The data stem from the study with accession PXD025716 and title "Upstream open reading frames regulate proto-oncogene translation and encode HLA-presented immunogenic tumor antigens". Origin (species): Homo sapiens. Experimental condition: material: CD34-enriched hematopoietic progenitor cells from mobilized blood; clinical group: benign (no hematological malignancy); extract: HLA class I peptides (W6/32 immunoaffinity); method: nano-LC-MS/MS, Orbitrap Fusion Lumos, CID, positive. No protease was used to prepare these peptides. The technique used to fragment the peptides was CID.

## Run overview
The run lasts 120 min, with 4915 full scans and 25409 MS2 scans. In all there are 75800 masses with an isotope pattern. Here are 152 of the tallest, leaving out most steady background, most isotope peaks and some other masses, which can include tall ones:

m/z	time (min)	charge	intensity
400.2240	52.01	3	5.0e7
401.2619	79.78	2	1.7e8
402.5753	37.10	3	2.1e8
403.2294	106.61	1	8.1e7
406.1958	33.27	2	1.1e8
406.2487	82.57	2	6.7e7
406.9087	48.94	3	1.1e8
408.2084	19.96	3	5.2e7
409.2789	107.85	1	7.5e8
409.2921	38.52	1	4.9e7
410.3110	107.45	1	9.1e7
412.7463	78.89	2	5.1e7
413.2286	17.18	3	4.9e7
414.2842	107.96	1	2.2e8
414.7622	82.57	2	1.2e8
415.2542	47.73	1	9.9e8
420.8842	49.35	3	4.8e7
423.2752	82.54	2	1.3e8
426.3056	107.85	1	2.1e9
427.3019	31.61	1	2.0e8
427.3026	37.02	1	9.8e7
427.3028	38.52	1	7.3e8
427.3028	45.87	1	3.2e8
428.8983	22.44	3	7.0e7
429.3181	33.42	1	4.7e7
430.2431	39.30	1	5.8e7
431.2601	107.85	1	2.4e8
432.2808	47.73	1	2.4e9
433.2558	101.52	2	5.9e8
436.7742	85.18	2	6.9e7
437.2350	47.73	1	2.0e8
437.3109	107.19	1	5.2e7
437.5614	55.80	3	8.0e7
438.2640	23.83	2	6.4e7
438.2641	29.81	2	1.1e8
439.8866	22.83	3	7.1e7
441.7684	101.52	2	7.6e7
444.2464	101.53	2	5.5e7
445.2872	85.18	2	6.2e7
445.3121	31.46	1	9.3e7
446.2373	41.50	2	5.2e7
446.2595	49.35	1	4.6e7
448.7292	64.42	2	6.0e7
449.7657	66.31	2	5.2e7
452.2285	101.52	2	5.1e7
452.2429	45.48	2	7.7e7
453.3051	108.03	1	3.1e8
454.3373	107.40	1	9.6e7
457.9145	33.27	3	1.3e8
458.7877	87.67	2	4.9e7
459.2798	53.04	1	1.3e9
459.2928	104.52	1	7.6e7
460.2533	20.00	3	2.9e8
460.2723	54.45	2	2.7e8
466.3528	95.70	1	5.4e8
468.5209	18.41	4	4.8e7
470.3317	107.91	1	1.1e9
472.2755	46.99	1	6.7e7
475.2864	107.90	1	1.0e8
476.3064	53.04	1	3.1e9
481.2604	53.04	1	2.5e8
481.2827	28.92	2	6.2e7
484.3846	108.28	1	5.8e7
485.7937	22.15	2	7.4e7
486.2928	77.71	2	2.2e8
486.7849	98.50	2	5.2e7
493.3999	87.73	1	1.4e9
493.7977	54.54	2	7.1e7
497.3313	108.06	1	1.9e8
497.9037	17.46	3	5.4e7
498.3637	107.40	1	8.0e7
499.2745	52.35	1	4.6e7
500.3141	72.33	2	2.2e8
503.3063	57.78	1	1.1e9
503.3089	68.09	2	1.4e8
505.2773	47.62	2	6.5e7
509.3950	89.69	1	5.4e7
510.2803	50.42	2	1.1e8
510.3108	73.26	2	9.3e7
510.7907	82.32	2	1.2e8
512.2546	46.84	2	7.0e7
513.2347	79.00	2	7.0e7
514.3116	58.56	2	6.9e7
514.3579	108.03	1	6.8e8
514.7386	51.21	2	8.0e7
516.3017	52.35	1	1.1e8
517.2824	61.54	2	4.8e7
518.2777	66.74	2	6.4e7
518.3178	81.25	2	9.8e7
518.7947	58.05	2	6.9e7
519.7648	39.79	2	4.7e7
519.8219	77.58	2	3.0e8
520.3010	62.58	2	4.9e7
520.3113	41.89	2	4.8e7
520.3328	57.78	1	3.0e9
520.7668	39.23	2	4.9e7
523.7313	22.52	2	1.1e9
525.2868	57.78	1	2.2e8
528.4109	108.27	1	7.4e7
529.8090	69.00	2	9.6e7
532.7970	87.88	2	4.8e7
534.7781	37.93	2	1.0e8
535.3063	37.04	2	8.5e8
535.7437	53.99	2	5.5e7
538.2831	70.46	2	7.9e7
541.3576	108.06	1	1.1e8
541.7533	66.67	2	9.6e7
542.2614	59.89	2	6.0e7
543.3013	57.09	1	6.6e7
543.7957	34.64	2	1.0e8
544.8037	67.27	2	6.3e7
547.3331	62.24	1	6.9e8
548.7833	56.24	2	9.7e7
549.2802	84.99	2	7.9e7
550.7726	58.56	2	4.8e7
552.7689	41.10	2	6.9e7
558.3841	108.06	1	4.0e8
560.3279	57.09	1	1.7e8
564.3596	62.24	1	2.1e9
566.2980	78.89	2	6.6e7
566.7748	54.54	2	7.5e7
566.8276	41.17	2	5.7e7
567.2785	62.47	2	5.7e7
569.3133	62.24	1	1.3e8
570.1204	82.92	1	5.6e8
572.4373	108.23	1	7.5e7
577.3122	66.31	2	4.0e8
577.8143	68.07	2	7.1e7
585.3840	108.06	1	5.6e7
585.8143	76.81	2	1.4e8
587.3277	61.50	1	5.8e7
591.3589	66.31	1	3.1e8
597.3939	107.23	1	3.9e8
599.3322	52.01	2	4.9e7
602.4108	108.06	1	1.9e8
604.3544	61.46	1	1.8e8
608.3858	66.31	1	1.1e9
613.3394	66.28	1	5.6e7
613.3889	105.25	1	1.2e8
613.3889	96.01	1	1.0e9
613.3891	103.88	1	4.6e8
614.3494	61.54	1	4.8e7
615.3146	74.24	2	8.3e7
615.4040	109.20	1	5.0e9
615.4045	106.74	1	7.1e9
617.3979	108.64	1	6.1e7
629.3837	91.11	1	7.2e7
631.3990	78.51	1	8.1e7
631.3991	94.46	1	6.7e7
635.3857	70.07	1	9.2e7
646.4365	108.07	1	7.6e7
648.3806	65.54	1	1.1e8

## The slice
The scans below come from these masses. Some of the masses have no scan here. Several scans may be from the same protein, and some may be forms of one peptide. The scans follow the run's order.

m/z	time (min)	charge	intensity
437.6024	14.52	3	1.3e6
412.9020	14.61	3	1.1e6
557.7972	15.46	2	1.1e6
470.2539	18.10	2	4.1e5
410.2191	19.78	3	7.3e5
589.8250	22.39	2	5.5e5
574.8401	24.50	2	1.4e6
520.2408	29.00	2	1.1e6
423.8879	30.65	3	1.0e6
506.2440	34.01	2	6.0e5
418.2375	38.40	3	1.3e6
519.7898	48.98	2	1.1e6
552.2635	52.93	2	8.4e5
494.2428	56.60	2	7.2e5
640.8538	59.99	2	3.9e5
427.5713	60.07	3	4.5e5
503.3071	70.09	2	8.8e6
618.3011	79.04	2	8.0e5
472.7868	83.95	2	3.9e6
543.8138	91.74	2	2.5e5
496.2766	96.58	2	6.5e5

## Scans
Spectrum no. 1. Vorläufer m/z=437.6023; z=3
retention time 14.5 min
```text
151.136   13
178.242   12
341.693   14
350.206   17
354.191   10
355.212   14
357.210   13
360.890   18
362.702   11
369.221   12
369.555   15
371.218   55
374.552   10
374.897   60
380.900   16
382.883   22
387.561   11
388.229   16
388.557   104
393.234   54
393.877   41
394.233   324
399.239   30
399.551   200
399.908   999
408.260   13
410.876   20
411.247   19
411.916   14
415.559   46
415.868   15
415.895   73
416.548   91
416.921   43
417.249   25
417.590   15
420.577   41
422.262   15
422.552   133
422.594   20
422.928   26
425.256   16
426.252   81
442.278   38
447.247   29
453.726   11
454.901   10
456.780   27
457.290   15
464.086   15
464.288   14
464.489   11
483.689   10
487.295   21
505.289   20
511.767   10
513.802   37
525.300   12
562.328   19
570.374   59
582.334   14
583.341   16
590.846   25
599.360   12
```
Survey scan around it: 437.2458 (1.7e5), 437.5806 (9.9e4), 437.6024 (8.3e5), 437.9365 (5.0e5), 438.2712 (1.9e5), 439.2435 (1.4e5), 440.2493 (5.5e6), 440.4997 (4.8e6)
Fragment ions:
* 442.278 = y4+
* 570.374 = y5+
* 456.780 = y7++
* 513.802 = y8++
* 371.218 = b5++
* 505.289 = y8-NH3++
* 583.341 = y9-NH3++
* 362.702 = b5-NH3++
Candidate sequences:
#1 KRNWRKPRGI (confidence 90%)
Source protein: Large ribosomal subunit protein eL32 (RPL32, P62910)

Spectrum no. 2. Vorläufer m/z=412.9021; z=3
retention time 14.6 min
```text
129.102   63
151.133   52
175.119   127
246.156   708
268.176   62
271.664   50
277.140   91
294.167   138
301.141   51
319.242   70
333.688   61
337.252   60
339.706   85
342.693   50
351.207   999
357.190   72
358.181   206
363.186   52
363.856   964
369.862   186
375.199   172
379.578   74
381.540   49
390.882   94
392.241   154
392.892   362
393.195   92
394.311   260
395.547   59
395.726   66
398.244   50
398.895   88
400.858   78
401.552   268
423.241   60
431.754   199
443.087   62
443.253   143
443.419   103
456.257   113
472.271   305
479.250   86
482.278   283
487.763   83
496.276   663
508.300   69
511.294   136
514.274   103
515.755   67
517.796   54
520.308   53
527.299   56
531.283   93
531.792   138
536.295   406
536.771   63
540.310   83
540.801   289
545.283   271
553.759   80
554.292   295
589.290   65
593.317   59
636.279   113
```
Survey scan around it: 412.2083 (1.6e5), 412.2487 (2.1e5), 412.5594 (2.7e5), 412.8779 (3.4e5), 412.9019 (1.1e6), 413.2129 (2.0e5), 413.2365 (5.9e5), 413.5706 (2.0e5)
Fragment ions:
* 175.119 = y1+
* 246.156 = y2+
* 375.199 = y3+
* 351.207 = y6++
* 472.271 = y8++
* 294.167 = b2+
* 536.295 = b4+
* 593.317 = b5+
* 431.754 = b7++
* 496.276 = b8++
* 531.792 = b9++
* 357.190 = y3-H2O+
* 514.274 = y4-NH3+
* 342.693 = y6-NH3++
* 277.140 = b2-NH3+
* 423.241 = b7-NH3++
* 487.763 = b8-NH3++
* 508.300 = a4+
* 456.257 = internal-RLEG
Candidate sequences:
#1 HRLEGLREAR (confidence 99%)
Source protein: Cytokine receptor-like factor 3 (CRLF3, Q8IUI8)

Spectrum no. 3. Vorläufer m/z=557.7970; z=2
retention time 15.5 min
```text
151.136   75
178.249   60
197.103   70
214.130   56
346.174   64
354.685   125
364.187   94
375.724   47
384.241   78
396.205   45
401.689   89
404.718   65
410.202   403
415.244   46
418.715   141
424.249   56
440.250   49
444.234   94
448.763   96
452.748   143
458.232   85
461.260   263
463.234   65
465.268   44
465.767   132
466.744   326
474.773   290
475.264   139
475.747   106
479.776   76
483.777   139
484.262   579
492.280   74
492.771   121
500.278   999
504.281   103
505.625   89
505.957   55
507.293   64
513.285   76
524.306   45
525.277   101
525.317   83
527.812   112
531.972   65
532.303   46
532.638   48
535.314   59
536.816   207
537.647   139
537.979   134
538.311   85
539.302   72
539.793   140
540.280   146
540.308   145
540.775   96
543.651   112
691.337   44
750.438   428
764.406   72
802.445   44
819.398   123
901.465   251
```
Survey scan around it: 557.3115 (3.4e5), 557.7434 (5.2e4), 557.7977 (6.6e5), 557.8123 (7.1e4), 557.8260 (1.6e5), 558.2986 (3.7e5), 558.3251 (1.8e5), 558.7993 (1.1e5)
Fragment ions:
* 764.406 = y6+
* 901.465 = y7+
* 214.130 = b2+
* 507.293 = b4+
* 354.685 = b6++
* 418.715 = b7++
* 197.103 = b2-NH3+
* 691.337 = b6-NH3+
* 346.174 = b6-NH3++
* 819.398 = b7-NH3+
* 410.202 = b7-NH3++
* 466.744 = b8-NH3++
Candidate sequences:
#1 GRHRSNQLF (confidence 99%)
Source protein: Eukaryotic translation initiation factor 4 gamma 2 (EIF4G2, P78344)

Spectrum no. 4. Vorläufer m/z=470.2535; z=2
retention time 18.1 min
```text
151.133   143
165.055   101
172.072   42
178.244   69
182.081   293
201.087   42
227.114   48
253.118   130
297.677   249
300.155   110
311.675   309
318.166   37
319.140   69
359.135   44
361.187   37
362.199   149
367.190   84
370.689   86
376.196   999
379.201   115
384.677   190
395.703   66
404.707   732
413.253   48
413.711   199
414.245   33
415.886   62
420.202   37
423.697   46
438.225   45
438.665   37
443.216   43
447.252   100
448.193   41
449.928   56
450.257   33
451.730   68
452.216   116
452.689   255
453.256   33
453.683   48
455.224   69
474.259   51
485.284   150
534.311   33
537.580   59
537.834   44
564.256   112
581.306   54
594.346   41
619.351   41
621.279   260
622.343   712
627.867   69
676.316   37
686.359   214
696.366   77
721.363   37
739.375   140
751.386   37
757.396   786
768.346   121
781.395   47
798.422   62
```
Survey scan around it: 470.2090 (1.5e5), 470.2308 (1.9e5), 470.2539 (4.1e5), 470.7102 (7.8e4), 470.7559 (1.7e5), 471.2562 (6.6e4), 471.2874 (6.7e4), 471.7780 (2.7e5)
Fragment ions:
* 318.166 = y3+
* 455.224 = y4+
* 696.366 = y7+
* 414.245 = b4+
* 485.284 = b5+
* 622.343 = b6+
* 311.675 = b6++
* 751.386 = b7+
* 376.196 = b7++
* 404.707 = b8++
* 300.155 = y3-H2O+
* 227.114 = b2-NH3+
* 367.190 = b7-H2O++
* 395.703 = b8-H2O++
* 594.346 = a6+
Candidate sequences:
#1 SRLGAHEGL (confidence 99%)
Source protein: Transcription factor 12 (TCF12, Q99081)

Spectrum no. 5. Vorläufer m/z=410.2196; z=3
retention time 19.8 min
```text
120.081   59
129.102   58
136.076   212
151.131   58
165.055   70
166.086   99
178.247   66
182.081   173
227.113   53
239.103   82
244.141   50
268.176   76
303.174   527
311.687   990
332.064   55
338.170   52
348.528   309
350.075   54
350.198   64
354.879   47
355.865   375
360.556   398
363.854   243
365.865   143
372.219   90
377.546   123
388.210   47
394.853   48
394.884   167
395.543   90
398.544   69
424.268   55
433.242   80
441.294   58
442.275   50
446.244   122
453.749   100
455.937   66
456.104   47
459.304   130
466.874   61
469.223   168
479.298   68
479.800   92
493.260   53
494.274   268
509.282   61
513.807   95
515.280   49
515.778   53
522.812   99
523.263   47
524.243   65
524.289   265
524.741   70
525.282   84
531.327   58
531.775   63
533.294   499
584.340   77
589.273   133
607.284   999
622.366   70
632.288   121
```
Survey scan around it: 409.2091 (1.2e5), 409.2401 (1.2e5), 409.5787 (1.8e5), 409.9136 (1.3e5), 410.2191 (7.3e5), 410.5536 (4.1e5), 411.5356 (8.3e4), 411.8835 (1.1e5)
Fragment ions:
* 182.081 = y1+
* 239.103 = y2+
* 338.170 = y3+
* 494.274 = y4+
* 622.366 = y5+
* 311.687 = y5++
* 493.260 = y8++
* 244.141 = b2+
* 607.284 = b5+
* 446.244 = b7++
* 524.289 = b9++
* 303.174 = y5-NH3++
* 227.113 = b2-NH3+
* 589.273 = b5-H2O+
* 515.280 = b9-H2O++
* 515.778 = b9-NH3++
* 441.294 = internal-KRVG
* 120.081 = immonium F
* 136.076 = immonium Y
Candidate sequences:
#1 SRFTDKRVGY (confidence 99%)
Source protein: AP-1 complex subunit gamma-like 2 (AP1G2, O75843)

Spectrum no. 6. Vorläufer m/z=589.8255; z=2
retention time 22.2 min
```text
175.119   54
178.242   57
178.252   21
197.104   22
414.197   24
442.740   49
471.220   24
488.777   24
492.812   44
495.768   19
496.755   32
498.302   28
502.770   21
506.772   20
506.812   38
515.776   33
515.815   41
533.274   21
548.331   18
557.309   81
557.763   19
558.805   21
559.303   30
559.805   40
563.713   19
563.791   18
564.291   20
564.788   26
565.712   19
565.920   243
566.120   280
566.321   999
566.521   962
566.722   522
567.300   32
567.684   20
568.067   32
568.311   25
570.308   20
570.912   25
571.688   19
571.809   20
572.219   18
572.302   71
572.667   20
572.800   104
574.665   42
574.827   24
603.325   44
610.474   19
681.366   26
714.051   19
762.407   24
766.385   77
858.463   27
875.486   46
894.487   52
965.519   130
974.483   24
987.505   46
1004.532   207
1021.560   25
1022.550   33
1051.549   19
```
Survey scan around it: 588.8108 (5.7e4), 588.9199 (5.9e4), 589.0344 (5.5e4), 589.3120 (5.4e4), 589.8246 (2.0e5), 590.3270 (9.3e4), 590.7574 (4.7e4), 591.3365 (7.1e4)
Fragment ions:
* 175.119 = y1+
* 603.325 = y4+
* 766.385 = y5+
* 894.487 = y6+
* 965.519 = y7+
* 762.407 = b6+
* 875.486 = b7+
* 1004.532 = b8+
* 502.770 = b8++
* 197.104 = b2-NH3+
* 559.303 = b5-NH3+
* 858.463 = b7-NH3+
* 987.505 = b8-NH3+
Candidate sequences:
#1 GRAKYWLER (confidence 99%)
Source protein: E3 SUMO-protein ligase RanBP2 (RANBP2, P49792)

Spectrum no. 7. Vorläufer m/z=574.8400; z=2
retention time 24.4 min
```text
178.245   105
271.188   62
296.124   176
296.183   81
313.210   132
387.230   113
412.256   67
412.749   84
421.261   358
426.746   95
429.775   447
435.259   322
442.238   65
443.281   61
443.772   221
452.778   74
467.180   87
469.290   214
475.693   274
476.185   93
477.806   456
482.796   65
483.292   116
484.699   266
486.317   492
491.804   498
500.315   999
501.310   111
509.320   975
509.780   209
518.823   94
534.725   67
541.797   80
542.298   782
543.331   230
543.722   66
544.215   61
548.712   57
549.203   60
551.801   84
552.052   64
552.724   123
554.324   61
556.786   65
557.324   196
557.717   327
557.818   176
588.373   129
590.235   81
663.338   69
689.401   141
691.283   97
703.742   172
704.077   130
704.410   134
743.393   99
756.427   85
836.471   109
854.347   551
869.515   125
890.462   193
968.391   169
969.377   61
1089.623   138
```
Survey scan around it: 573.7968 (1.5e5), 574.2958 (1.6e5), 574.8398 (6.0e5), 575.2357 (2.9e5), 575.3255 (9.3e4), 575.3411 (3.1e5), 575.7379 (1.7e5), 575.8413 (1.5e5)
Fragment ions:
* 689.401 = y6+
* 836.471 = y7+
* 313.210 = b2+
* 588.373 = b4+
* 387.230 = b6++
* 443.772 = b7++
* 500.315 = b8++
* 296.183 = b2-NH3+
* 756.427 = b6-NH3+
* 869.515 = b7-NH3+
* 435.259 = b7-NH3++
* 491.804 = b8-NH3++
* 412.256 = internal-GQIL
Candidate sequences:
#1 RRFKGQILM (confidence 99%)
Source protein: Large ribosomal subunit protein eL32 (RPL32, P62910)
Likely co-fragmented peptide: GRNDM(ox)TYNY/2 at m/z 575.24, with y2+ 296.124, b5+ 590.235, b6+ 691.283, b7+ 854.347, b8+ 968.391

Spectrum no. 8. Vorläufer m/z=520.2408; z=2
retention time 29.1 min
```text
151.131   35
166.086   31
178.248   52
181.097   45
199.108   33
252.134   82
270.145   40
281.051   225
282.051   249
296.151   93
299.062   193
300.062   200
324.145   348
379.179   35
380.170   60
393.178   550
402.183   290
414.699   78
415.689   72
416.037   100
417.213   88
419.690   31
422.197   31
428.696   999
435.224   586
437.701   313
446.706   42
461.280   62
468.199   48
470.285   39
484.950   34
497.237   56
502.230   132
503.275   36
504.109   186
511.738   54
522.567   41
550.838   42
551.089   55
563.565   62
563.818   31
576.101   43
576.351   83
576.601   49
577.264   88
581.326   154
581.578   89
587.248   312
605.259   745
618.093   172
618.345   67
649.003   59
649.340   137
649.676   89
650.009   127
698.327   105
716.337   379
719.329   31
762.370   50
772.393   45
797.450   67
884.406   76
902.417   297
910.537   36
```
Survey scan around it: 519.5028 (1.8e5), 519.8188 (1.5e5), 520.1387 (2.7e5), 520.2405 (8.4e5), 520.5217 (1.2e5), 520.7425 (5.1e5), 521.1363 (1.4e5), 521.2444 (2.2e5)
Fragment ions:
* 166.086 = y1+
* 435.224 = y4+
* 716.337 = y7+
* 902.417 = y8+
* 324.145 = b2+
* 468.199 = b4+
* 605.259 = b5+
* 402.183 = b7++
* 437.701 = b8++
* 417.213 = y4-H2O+
* 698.327 = y7-H2O+
* 884.406 = y8-H2O+
* 587.248 = b5-H2O+
* 393.178 = b7-H2O++
* 428.696 = b8-H2O++
* 296.151 = a2+
* 577.264 = a5+
* 181.097 = internal-PT-H2O
* 199.108 = internal-PT
* 252.134 = internal-PTA-H2O
* 270.145 = internal-PTA
Candidate sequences:
#1 HWGSHPTAF (confidence 99%)
Source protein: Antigen peptide transporter 1 (TAP1, Q03518)

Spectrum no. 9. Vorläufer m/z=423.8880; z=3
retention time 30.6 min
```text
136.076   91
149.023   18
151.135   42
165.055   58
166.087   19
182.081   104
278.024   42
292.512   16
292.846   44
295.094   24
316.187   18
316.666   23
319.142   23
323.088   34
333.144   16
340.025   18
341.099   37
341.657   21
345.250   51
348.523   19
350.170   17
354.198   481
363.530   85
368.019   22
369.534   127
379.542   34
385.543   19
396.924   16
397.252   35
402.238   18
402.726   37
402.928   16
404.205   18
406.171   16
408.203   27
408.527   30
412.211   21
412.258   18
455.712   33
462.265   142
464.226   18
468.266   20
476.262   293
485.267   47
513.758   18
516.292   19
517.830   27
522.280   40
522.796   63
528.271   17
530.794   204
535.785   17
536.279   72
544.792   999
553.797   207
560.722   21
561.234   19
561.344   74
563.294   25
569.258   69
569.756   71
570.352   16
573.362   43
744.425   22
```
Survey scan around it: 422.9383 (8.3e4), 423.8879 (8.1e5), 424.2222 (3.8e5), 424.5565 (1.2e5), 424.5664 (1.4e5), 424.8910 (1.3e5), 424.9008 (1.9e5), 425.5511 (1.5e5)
Fragment ions:
* 182.081 = y1+
* 319.142 = y2+
* 513.758 = y7++
* 402.726 = b6++
* 476.262 = b7++
* 544.792 = b8++
* 535.785 = b8-H2O++
* 536.279 = b8-NH3++
* 136.076 = immonium Y
Candidate sequences:
#1 SRRLYQFHY (confidence 99%)
Source protein: Tyrosine-protein phosphatase non-receptor type 12 (PTPN12, Q05209)
Likely co-fragmented peptide: GRWQGNDIVVK/3 at m/z 424.57, with y3+ 345.250, b4+ 528.271, y5+ 573.362, y7+ 744.425

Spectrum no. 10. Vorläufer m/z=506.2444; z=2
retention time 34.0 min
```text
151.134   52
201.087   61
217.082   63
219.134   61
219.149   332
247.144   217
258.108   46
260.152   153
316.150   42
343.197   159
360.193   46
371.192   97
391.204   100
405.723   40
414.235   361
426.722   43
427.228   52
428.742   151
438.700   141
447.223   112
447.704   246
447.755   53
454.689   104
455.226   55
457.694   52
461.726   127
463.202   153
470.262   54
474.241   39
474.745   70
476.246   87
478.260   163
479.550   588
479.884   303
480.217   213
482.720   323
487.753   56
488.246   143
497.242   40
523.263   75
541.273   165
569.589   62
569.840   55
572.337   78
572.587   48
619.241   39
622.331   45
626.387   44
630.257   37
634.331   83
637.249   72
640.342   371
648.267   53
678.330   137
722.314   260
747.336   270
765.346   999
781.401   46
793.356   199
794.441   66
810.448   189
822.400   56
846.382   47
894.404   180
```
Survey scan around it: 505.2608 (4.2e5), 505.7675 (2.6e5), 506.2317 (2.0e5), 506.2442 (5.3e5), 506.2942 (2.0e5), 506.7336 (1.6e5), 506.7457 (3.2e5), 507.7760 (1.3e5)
Fragment ions:
* 219.134 = y2+
* 637.249 = y6+
* 765.346 = y7+
* 247.144 = b2+
* 678.330 = b6+
* 793.356 = b7+
* 894.404 = b8+
* 447.704 = b8++
* 316.150 = y3-H2O+
* 619.241 = y6-H2O+
* 747.336 = y7-H2O+
* 438.700 = b8-H2O++
* 219.149 = a2+
* 497.242 = precursor-H2O++
* 343.197 = internal-VKD
Candidate sequences:
#1 FVKDGMDTV (confidence 99%)
Source protein: E3 SUMO-protein ligase RanBP2 (RANBP2, P49792)

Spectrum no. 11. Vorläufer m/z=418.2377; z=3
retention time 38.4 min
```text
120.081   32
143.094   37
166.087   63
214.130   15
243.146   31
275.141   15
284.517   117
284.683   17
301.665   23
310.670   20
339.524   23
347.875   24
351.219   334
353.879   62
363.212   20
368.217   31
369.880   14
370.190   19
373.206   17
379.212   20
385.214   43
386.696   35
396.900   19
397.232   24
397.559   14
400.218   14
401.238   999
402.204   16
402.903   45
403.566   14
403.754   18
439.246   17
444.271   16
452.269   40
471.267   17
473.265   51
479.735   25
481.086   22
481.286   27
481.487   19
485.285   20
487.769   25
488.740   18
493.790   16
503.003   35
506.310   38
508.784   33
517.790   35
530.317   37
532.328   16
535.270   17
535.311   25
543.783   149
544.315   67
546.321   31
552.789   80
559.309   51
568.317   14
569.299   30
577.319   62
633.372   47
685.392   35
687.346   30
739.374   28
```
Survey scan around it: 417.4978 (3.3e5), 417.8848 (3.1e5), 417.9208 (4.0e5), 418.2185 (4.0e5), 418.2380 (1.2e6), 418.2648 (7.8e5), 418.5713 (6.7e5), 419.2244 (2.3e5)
Fragment ions:
* 166.087 = y1+
* 532.328 = y4+
* 633.372 = y5+
* 214.130 = b2+
* 473.265 = b4+
* 310.670 = b5++
* 439.246 = b7++
* 487.769 = b8++
* 544.315 = b9++
* 301.665 = b5-H2O++
* 535.311 = b9-H2O++
* 120.081 = immonium F
Candidate sequences:
#1 GRMKFTRPLF (confidence 90%)
Source protein: Leukotriene A-4 hydrolase (LTA4H, P09960)

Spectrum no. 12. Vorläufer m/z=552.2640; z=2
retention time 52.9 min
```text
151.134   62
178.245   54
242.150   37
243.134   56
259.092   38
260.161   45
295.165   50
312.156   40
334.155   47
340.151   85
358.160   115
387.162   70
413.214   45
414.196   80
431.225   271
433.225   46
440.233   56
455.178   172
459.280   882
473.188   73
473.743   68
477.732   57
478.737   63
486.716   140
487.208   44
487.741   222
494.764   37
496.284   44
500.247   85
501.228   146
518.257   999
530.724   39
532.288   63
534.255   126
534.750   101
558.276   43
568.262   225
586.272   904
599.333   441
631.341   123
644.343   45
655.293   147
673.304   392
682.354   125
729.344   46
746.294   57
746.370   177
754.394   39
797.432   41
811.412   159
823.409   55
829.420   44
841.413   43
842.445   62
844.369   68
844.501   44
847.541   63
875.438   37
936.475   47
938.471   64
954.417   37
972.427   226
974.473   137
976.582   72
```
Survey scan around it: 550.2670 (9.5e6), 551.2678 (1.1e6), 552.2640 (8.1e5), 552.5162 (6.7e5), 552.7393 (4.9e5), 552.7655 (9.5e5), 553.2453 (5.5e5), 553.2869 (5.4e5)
Fragment ions:
* 260.161 = y2+
* 431.225 = y4+
* 518.257 = y5+
* 631.341 = y6+
* 746.370 = y7+
* 974.473 = y9+
* 259.092 = b2+
* 358.160 = b3+
* 473.188 = b4+
* 586.272 = b5+
* 673.304 = b6+
* 844.369 = b8+
* 972.427 = b9+
* 242.150 = y2-H2O+
* 243.134 = y2-NH3+
* 413.214 = y4-H2O+
* 414.196 = y4-NH3+
* 500.247 = y5-H2O+
* 501.228 = y5-NH3+
* 729.344 = y7-NH3+
* 340.151 = b3-H2O+
* 455.178 = b4-H2O+
* 568.262 = b5-H2O+
* 655.293 = b6-H2O+
* 954.417 = b9-H2O+
* 558.276 = a5+
* 387.162 = internal-SGNQ
Candidate sequences:
#1 EEVDLSGNQL (confidence 99%)
Source protein: Protein NLRC5 (NLRC5, Q86WI3)

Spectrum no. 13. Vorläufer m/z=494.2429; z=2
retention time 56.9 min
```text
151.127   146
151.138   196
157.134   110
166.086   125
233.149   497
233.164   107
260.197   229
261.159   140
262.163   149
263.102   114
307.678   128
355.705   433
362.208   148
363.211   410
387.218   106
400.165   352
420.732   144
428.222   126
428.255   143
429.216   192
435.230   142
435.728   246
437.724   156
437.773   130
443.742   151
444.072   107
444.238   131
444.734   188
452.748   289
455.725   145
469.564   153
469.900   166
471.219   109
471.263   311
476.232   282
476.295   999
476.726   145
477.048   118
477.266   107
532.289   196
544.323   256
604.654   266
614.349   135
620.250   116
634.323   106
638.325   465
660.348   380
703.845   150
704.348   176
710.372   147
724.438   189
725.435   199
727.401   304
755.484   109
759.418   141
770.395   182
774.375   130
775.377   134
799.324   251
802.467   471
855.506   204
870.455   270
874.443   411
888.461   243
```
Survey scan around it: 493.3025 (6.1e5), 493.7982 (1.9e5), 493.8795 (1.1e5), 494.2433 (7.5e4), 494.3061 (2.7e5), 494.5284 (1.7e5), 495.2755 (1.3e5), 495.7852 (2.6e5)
Fragment ions:
* 166.086 = y1+
* 261.159 = b2+
* 634.323 = b6+
* 428.222 = b4-H2O+
* 429.216 = b4-NH3+
* 233.164 = a2+
Candidate sequences:
#1 IFGQTSSTF (confidence 90%)
Source protein: E3 SUMO-protein ligase RanBP2 (RANBP2, P49792) (or a close relative)

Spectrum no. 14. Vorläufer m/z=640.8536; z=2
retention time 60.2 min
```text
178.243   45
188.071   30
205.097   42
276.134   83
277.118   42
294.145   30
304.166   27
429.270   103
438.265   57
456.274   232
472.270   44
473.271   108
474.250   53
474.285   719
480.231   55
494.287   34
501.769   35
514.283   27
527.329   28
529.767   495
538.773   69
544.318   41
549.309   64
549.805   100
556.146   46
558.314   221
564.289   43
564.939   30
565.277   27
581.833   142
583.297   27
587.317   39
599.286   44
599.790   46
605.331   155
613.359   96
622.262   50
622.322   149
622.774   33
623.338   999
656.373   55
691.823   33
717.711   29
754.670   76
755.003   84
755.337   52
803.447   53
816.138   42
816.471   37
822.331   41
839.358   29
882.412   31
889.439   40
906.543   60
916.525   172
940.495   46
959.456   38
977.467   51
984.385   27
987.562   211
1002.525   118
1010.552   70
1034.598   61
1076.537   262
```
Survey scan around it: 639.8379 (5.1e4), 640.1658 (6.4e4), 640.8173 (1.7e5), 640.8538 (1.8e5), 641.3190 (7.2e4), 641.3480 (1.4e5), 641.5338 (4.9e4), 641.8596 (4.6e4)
Fragment ions:
* 294.145 = y2+
* 527.329 = b4+
* 656.373 = b5+
* 803.447 = b6+
* 916.525 = b7+
* 987.562 = b8+
* 494.287 = b8++
* 558.314 = b9++
* 276.134 = y2-H2O+
* 277.118 = y2-NH3+
* 549.309 = b9-H2O++
* 549.805 = b9-NH3++
Candidate sequences:
#1 KRIEEFLAQF (confidence 99%)
Source protein: Origin recognition complex subunit 3 (ORC3, Q9UBD5)

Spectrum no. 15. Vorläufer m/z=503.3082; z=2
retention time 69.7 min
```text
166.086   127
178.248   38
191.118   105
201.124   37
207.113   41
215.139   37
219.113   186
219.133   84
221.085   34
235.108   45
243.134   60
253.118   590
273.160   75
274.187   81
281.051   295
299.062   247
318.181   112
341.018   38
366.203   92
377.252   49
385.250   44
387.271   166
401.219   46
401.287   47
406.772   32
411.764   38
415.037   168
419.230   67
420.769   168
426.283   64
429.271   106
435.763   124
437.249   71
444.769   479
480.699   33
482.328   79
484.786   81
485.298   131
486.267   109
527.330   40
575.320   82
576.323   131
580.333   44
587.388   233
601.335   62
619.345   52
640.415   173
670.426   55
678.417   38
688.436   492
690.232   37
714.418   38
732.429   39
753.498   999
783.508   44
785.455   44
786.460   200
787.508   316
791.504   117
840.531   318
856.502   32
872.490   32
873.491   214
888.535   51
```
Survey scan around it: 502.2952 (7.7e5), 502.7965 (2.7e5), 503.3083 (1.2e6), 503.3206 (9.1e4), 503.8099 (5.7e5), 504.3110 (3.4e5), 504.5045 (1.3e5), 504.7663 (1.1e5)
Fragment ions:
* 274.187 = y2+
* 387.271 = y3+
* 587.388 = y5+
* 688.436 = y6+
* 787.508 = y7+
* 219.113 = b2+
* 318.181 = b3+
* 419.230 = b4+
* 619.345 = b6+
* 732.429 = b7+
* 888.535 = b8+
* 444.769 = b8++
* 670.426 = y6-H2O+
* 385.250 = y7-H2O++
* 840.531 = y8-H2O+
* 420.769 = y8-H2O++
* 401.219 = b4-H2O+
* 601.335 = b6-H2O+
* 714.418 = b7-H2O+
* 435.763 = b8-H2O++
* 191.118 = a2+
Candidate sequences:
#1 FAVTSILRV (confidence 99%)
Source protein: Immunoglobulin heavy constant alpha 1 (IGHA1, P01876)
Likely co-fragmented peptide: GRIVTLISF/2 at m/z 503.31, with y1+ 166.086, y2+ 253.118, y3+ 366.203, b4+ 426.283, b5+ 527.330, y5+ 580.333, b6+ 640.415, b7+ 753.498

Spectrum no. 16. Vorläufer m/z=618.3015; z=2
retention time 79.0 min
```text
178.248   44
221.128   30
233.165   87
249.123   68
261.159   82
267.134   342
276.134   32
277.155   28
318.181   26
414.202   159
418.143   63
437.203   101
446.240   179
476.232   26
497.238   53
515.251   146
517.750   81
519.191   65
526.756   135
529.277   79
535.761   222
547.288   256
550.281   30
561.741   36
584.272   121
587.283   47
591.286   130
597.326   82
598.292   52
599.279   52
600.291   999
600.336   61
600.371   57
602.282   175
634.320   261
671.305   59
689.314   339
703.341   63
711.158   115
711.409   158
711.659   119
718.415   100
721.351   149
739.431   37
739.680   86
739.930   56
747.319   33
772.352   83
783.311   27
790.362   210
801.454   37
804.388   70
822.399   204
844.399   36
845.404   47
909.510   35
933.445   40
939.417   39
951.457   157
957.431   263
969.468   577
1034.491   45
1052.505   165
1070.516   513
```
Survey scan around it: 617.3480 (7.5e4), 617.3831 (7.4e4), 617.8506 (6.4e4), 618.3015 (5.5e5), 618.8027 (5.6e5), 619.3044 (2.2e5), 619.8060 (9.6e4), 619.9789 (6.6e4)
Compared with scan 13, this peptide measures about 248.12 Da heavier. The peaks in common include scan 13's b2+ and b6+. Moved by the same mass: scan 13's y1+ to 414.202 (y3+ here).
Fragment ions:
* 267.134 = y2+
* 414.202 = y3+
* 515.251 = y4+
* 602.282 = y5+
* 689.314 = y6+
* 790.362 = y7+
* 261.159 = b2+
* 318.181 = b3+
* 446.240 = b4+
* 547.288 = b5+
* 634.320 = b6+
* 721.351 = b7+
* 822.399 = b8+
* 969.468 = b9+
* 1070.516 = b10+
* 249.123 = y2-H2O+
* 497.238 = y4-H2O+
* 584.272 = y5-H2O+
* 671.305 = y6-H2O+
* 772.352 = y7-H2O+
* 957.431 = y9-H2O+
* 529.277 = b5-H2O+
* 703.341 = b7-H2O+
* 804.388 = b8-H2O+
* 951.457 = b9-H2O+
* 1052.505 = b10-H2O+
* 233.165 = a2+
* 437.203 = internal-STFT
Candidate sequences:
#1 IFGQTSSTFTF (confidence 99%)
Source protein: E3 SUMO-protein ligase RanBP2 (RANBP2, P49792) (or a close relative)

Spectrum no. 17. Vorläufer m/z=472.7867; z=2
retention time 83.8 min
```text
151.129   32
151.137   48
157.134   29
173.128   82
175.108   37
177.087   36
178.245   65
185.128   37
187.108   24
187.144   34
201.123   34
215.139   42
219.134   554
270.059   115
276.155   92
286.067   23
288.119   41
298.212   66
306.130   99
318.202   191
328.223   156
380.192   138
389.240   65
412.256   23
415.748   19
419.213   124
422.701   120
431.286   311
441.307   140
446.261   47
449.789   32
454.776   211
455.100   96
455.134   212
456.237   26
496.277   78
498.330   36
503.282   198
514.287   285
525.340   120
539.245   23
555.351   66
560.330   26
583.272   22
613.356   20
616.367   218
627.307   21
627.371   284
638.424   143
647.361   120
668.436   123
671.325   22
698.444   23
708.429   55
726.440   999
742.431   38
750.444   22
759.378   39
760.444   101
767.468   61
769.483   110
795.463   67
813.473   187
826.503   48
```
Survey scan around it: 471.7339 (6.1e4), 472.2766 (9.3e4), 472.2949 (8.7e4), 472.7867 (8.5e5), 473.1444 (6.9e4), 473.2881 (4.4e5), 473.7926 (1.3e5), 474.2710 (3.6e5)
Fragment ions:
* 219.134 = y2+
* 318.202 = y3+
* 431.286 = y4+
* 560.330 = y5+
* 647.361 = y6+
* 760.444 = y7+
* 185.128 = b2+
* 298.212 = b3+
* 514.287 = b5+
* 627.371 = b6+
* 726.440 = b7+
* 813.473 = b8+
* 201.123 = y2-H2O+
* 742.431 = y7-H2O+
* 496.277 = b5-H2O+
* 708.429 = b7-H2O+
* 795.463 = b8-H2O+
* 157.134 = a2+
* 698.444 = a7+
* 187.108 = internal-VS
Candidate sequences:
#1 AIISELVSI (confidence 99%)
Source protein: Eukaryotic translation initiation factor 4 gamma 2 (EIF4G2, P78344)

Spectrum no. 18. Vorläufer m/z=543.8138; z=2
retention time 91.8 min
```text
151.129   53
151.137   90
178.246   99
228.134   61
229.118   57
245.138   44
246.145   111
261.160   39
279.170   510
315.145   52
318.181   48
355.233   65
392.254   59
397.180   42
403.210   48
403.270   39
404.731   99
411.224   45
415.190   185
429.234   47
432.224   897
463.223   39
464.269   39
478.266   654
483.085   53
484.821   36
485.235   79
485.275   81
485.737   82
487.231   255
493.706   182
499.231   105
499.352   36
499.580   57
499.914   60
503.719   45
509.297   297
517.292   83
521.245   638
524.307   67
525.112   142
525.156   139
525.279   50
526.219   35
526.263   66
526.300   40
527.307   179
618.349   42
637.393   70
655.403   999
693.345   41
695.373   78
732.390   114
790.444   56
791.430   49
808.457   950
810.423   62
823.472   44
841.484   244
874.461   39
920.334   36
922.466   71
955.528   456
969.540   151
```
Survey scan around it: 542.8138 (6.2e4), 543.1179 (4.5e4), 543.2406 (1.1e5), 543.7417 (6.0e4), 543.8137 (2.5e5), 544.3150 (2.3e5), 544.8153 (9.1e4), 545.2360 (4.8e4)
Fragment ions:
* 279.170 = y2+
* 392.254 = y3+
* 618.349 = y5+
* 732.390 = y7+
* 355.233 = b3+
* 695.373 = b7+
* 808.457 = b8+
* 955.528 = b9+
* 261.160 = y2-H2O+
* 790.444 = b8-H2O+
* 791.430 = b8-NH3+
* 228.134 = internal-LGG
Candidate sequences:
#1 QLLGGPEIFL (confidence 95%)
Source protein: Leukotriene A-4 hydrolase (LTA4H, P09960)
Likely co-fragmented peptide: VLSELLWQV/2 at m/z 543.81, with y2+ 246.145, b4+ 429.234, y3+ 432.224, b6+ 655.403, b7+ 841.484, y7+ 874.461, b8+ 969.540

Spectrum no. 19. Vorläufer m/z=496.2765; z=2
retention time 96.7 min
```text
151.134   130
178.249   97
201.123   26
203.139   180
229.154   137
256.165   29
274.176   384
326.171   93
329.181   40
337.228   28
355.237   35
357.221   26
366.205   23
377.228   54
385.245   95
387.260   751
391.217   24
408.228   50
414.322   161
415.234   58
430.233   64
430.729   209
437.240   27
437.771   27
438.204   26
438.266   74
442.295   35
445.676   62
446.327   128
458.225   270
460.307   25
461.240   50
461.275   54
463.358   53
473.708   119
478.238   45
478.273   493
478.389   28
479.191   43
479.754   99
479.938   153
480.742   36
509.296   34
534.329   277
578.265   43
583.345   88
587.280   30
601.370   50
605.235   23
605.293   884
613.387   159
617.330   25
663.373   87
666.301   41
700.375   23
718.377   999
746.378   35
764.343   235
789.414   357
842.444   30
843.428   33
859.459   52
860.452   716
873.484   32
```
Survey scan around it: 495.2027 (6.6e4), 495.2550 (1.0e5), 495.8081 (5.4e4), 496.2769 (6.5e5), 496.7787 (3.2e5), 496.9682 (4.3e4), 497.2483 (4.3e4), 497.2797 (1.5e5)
Fragment ions:
* 203.139 = y2+
* 274.176 = y3+
* 387.260 = y4+
* 534.329 = y5+
* 663.373 = y6+
* 201.123 = b2+
* 329.181 = b3+
* 458.225 = b4+
* 605.293 = b5+
* 718.377 = b6+
* 789.414 = b7+
* 860.452 = b8+
* 256.165 = y3-H2O+
* 587.280 = b5-H2O+
* 842.444 = b8-H2O+
* 843.428 = b8-NH3+
* 430.233 = a4+
* 461.240 = internal-EFLA
Candidate sequences:
#1 SLQEFLAAL (confidence 99%)
Source protein: Protein NLRC5 (NLRC5, Q86WI3)

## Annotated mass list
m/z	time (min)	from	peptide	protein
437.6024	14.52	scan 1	KRNWRKPRGI	RPL32
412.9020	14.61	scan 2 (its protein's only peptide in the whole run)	HRLEGLREAR	CRLF3 (rests on one peptide)
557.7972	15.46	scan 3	GRHRSNQLF	EIF4G2
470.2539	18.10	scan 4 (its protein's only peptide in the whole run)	SRLGAHEGL	TCF12 (rests on one peptide)
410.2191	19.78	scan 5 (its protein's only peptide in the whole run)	SRFTDKRVGY	AP1G2 (rests on one peptide)
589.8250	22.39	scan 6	GRAKYWLER	RANBP2
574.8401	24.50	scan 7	RRFKGQILM	RPL32
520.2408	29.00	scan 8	HWGSHPTAF	TAP1
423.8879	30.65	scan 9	SRRLYQFHY	PTPN12
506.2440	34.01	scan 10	FVKDGMDTV	RANBP2
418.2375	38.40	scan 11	GRMKFTRPLF	LTA4H
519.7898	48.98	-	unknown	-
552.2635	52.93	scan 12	EEVDLSGNQL	NLRC5
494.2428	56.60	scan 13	IFGQTSSTF	RANBP2 (or a close relative)
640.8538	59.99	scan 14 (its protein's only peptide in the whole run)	KRIEEFLAQF	ORC3 (rests on one peptide)
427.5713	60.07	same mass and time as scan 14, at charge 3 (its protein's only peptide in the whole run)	KRIEEFLAQF	ORC3 (rests on one peptide)
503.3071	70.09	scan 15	FAVTSILRV	IGHA1
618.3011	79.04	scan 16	IFGQTSSTFTF	RANBP2 (or a close relative)
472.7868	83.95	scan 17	AIISELVSI	EIF4G2
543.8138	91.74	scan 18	QLLGGPEIFL	LTA4H
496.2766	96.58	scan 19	SLQEFLAAL	NLRC5

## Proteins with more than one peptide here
- Scans 1 and 7: 2 peptides of Large ribosomal subunit protein eL32 (RPL32, P62910). These scans cover residues 32-41 and 47-55 of its 135 residues.
- Scans 3 and 17: 2 peptides of Eukaryotic translation initiation factor 4 gamma 2 (EIF4G2, P78344). These scans cover residues 399-407 and 650-658 of its 907 residues.
- Scans 6, 10, 13 and 16: 4 peptides of E3 SUMO-protein ligase RanBP2 (RANBP2, P49792). These scans cover residues 112-120, 1937-1947 and 3191-3199 of its 3224 residues. 2 of the peptides could also come from a close relative.
- Scans 11 and 18: 2 peptides of Leukotriene A-4 hydrolase (LTA4H, P09960). These scans cover residues 396-405 and 563-572 of its 611 residues.
- Scans 12 and 19: 2 peptides of Protein NLRC5 (NLRC5, Q86WI3). These scans cover residues 516-524 and 873-882 of its 1866 residues.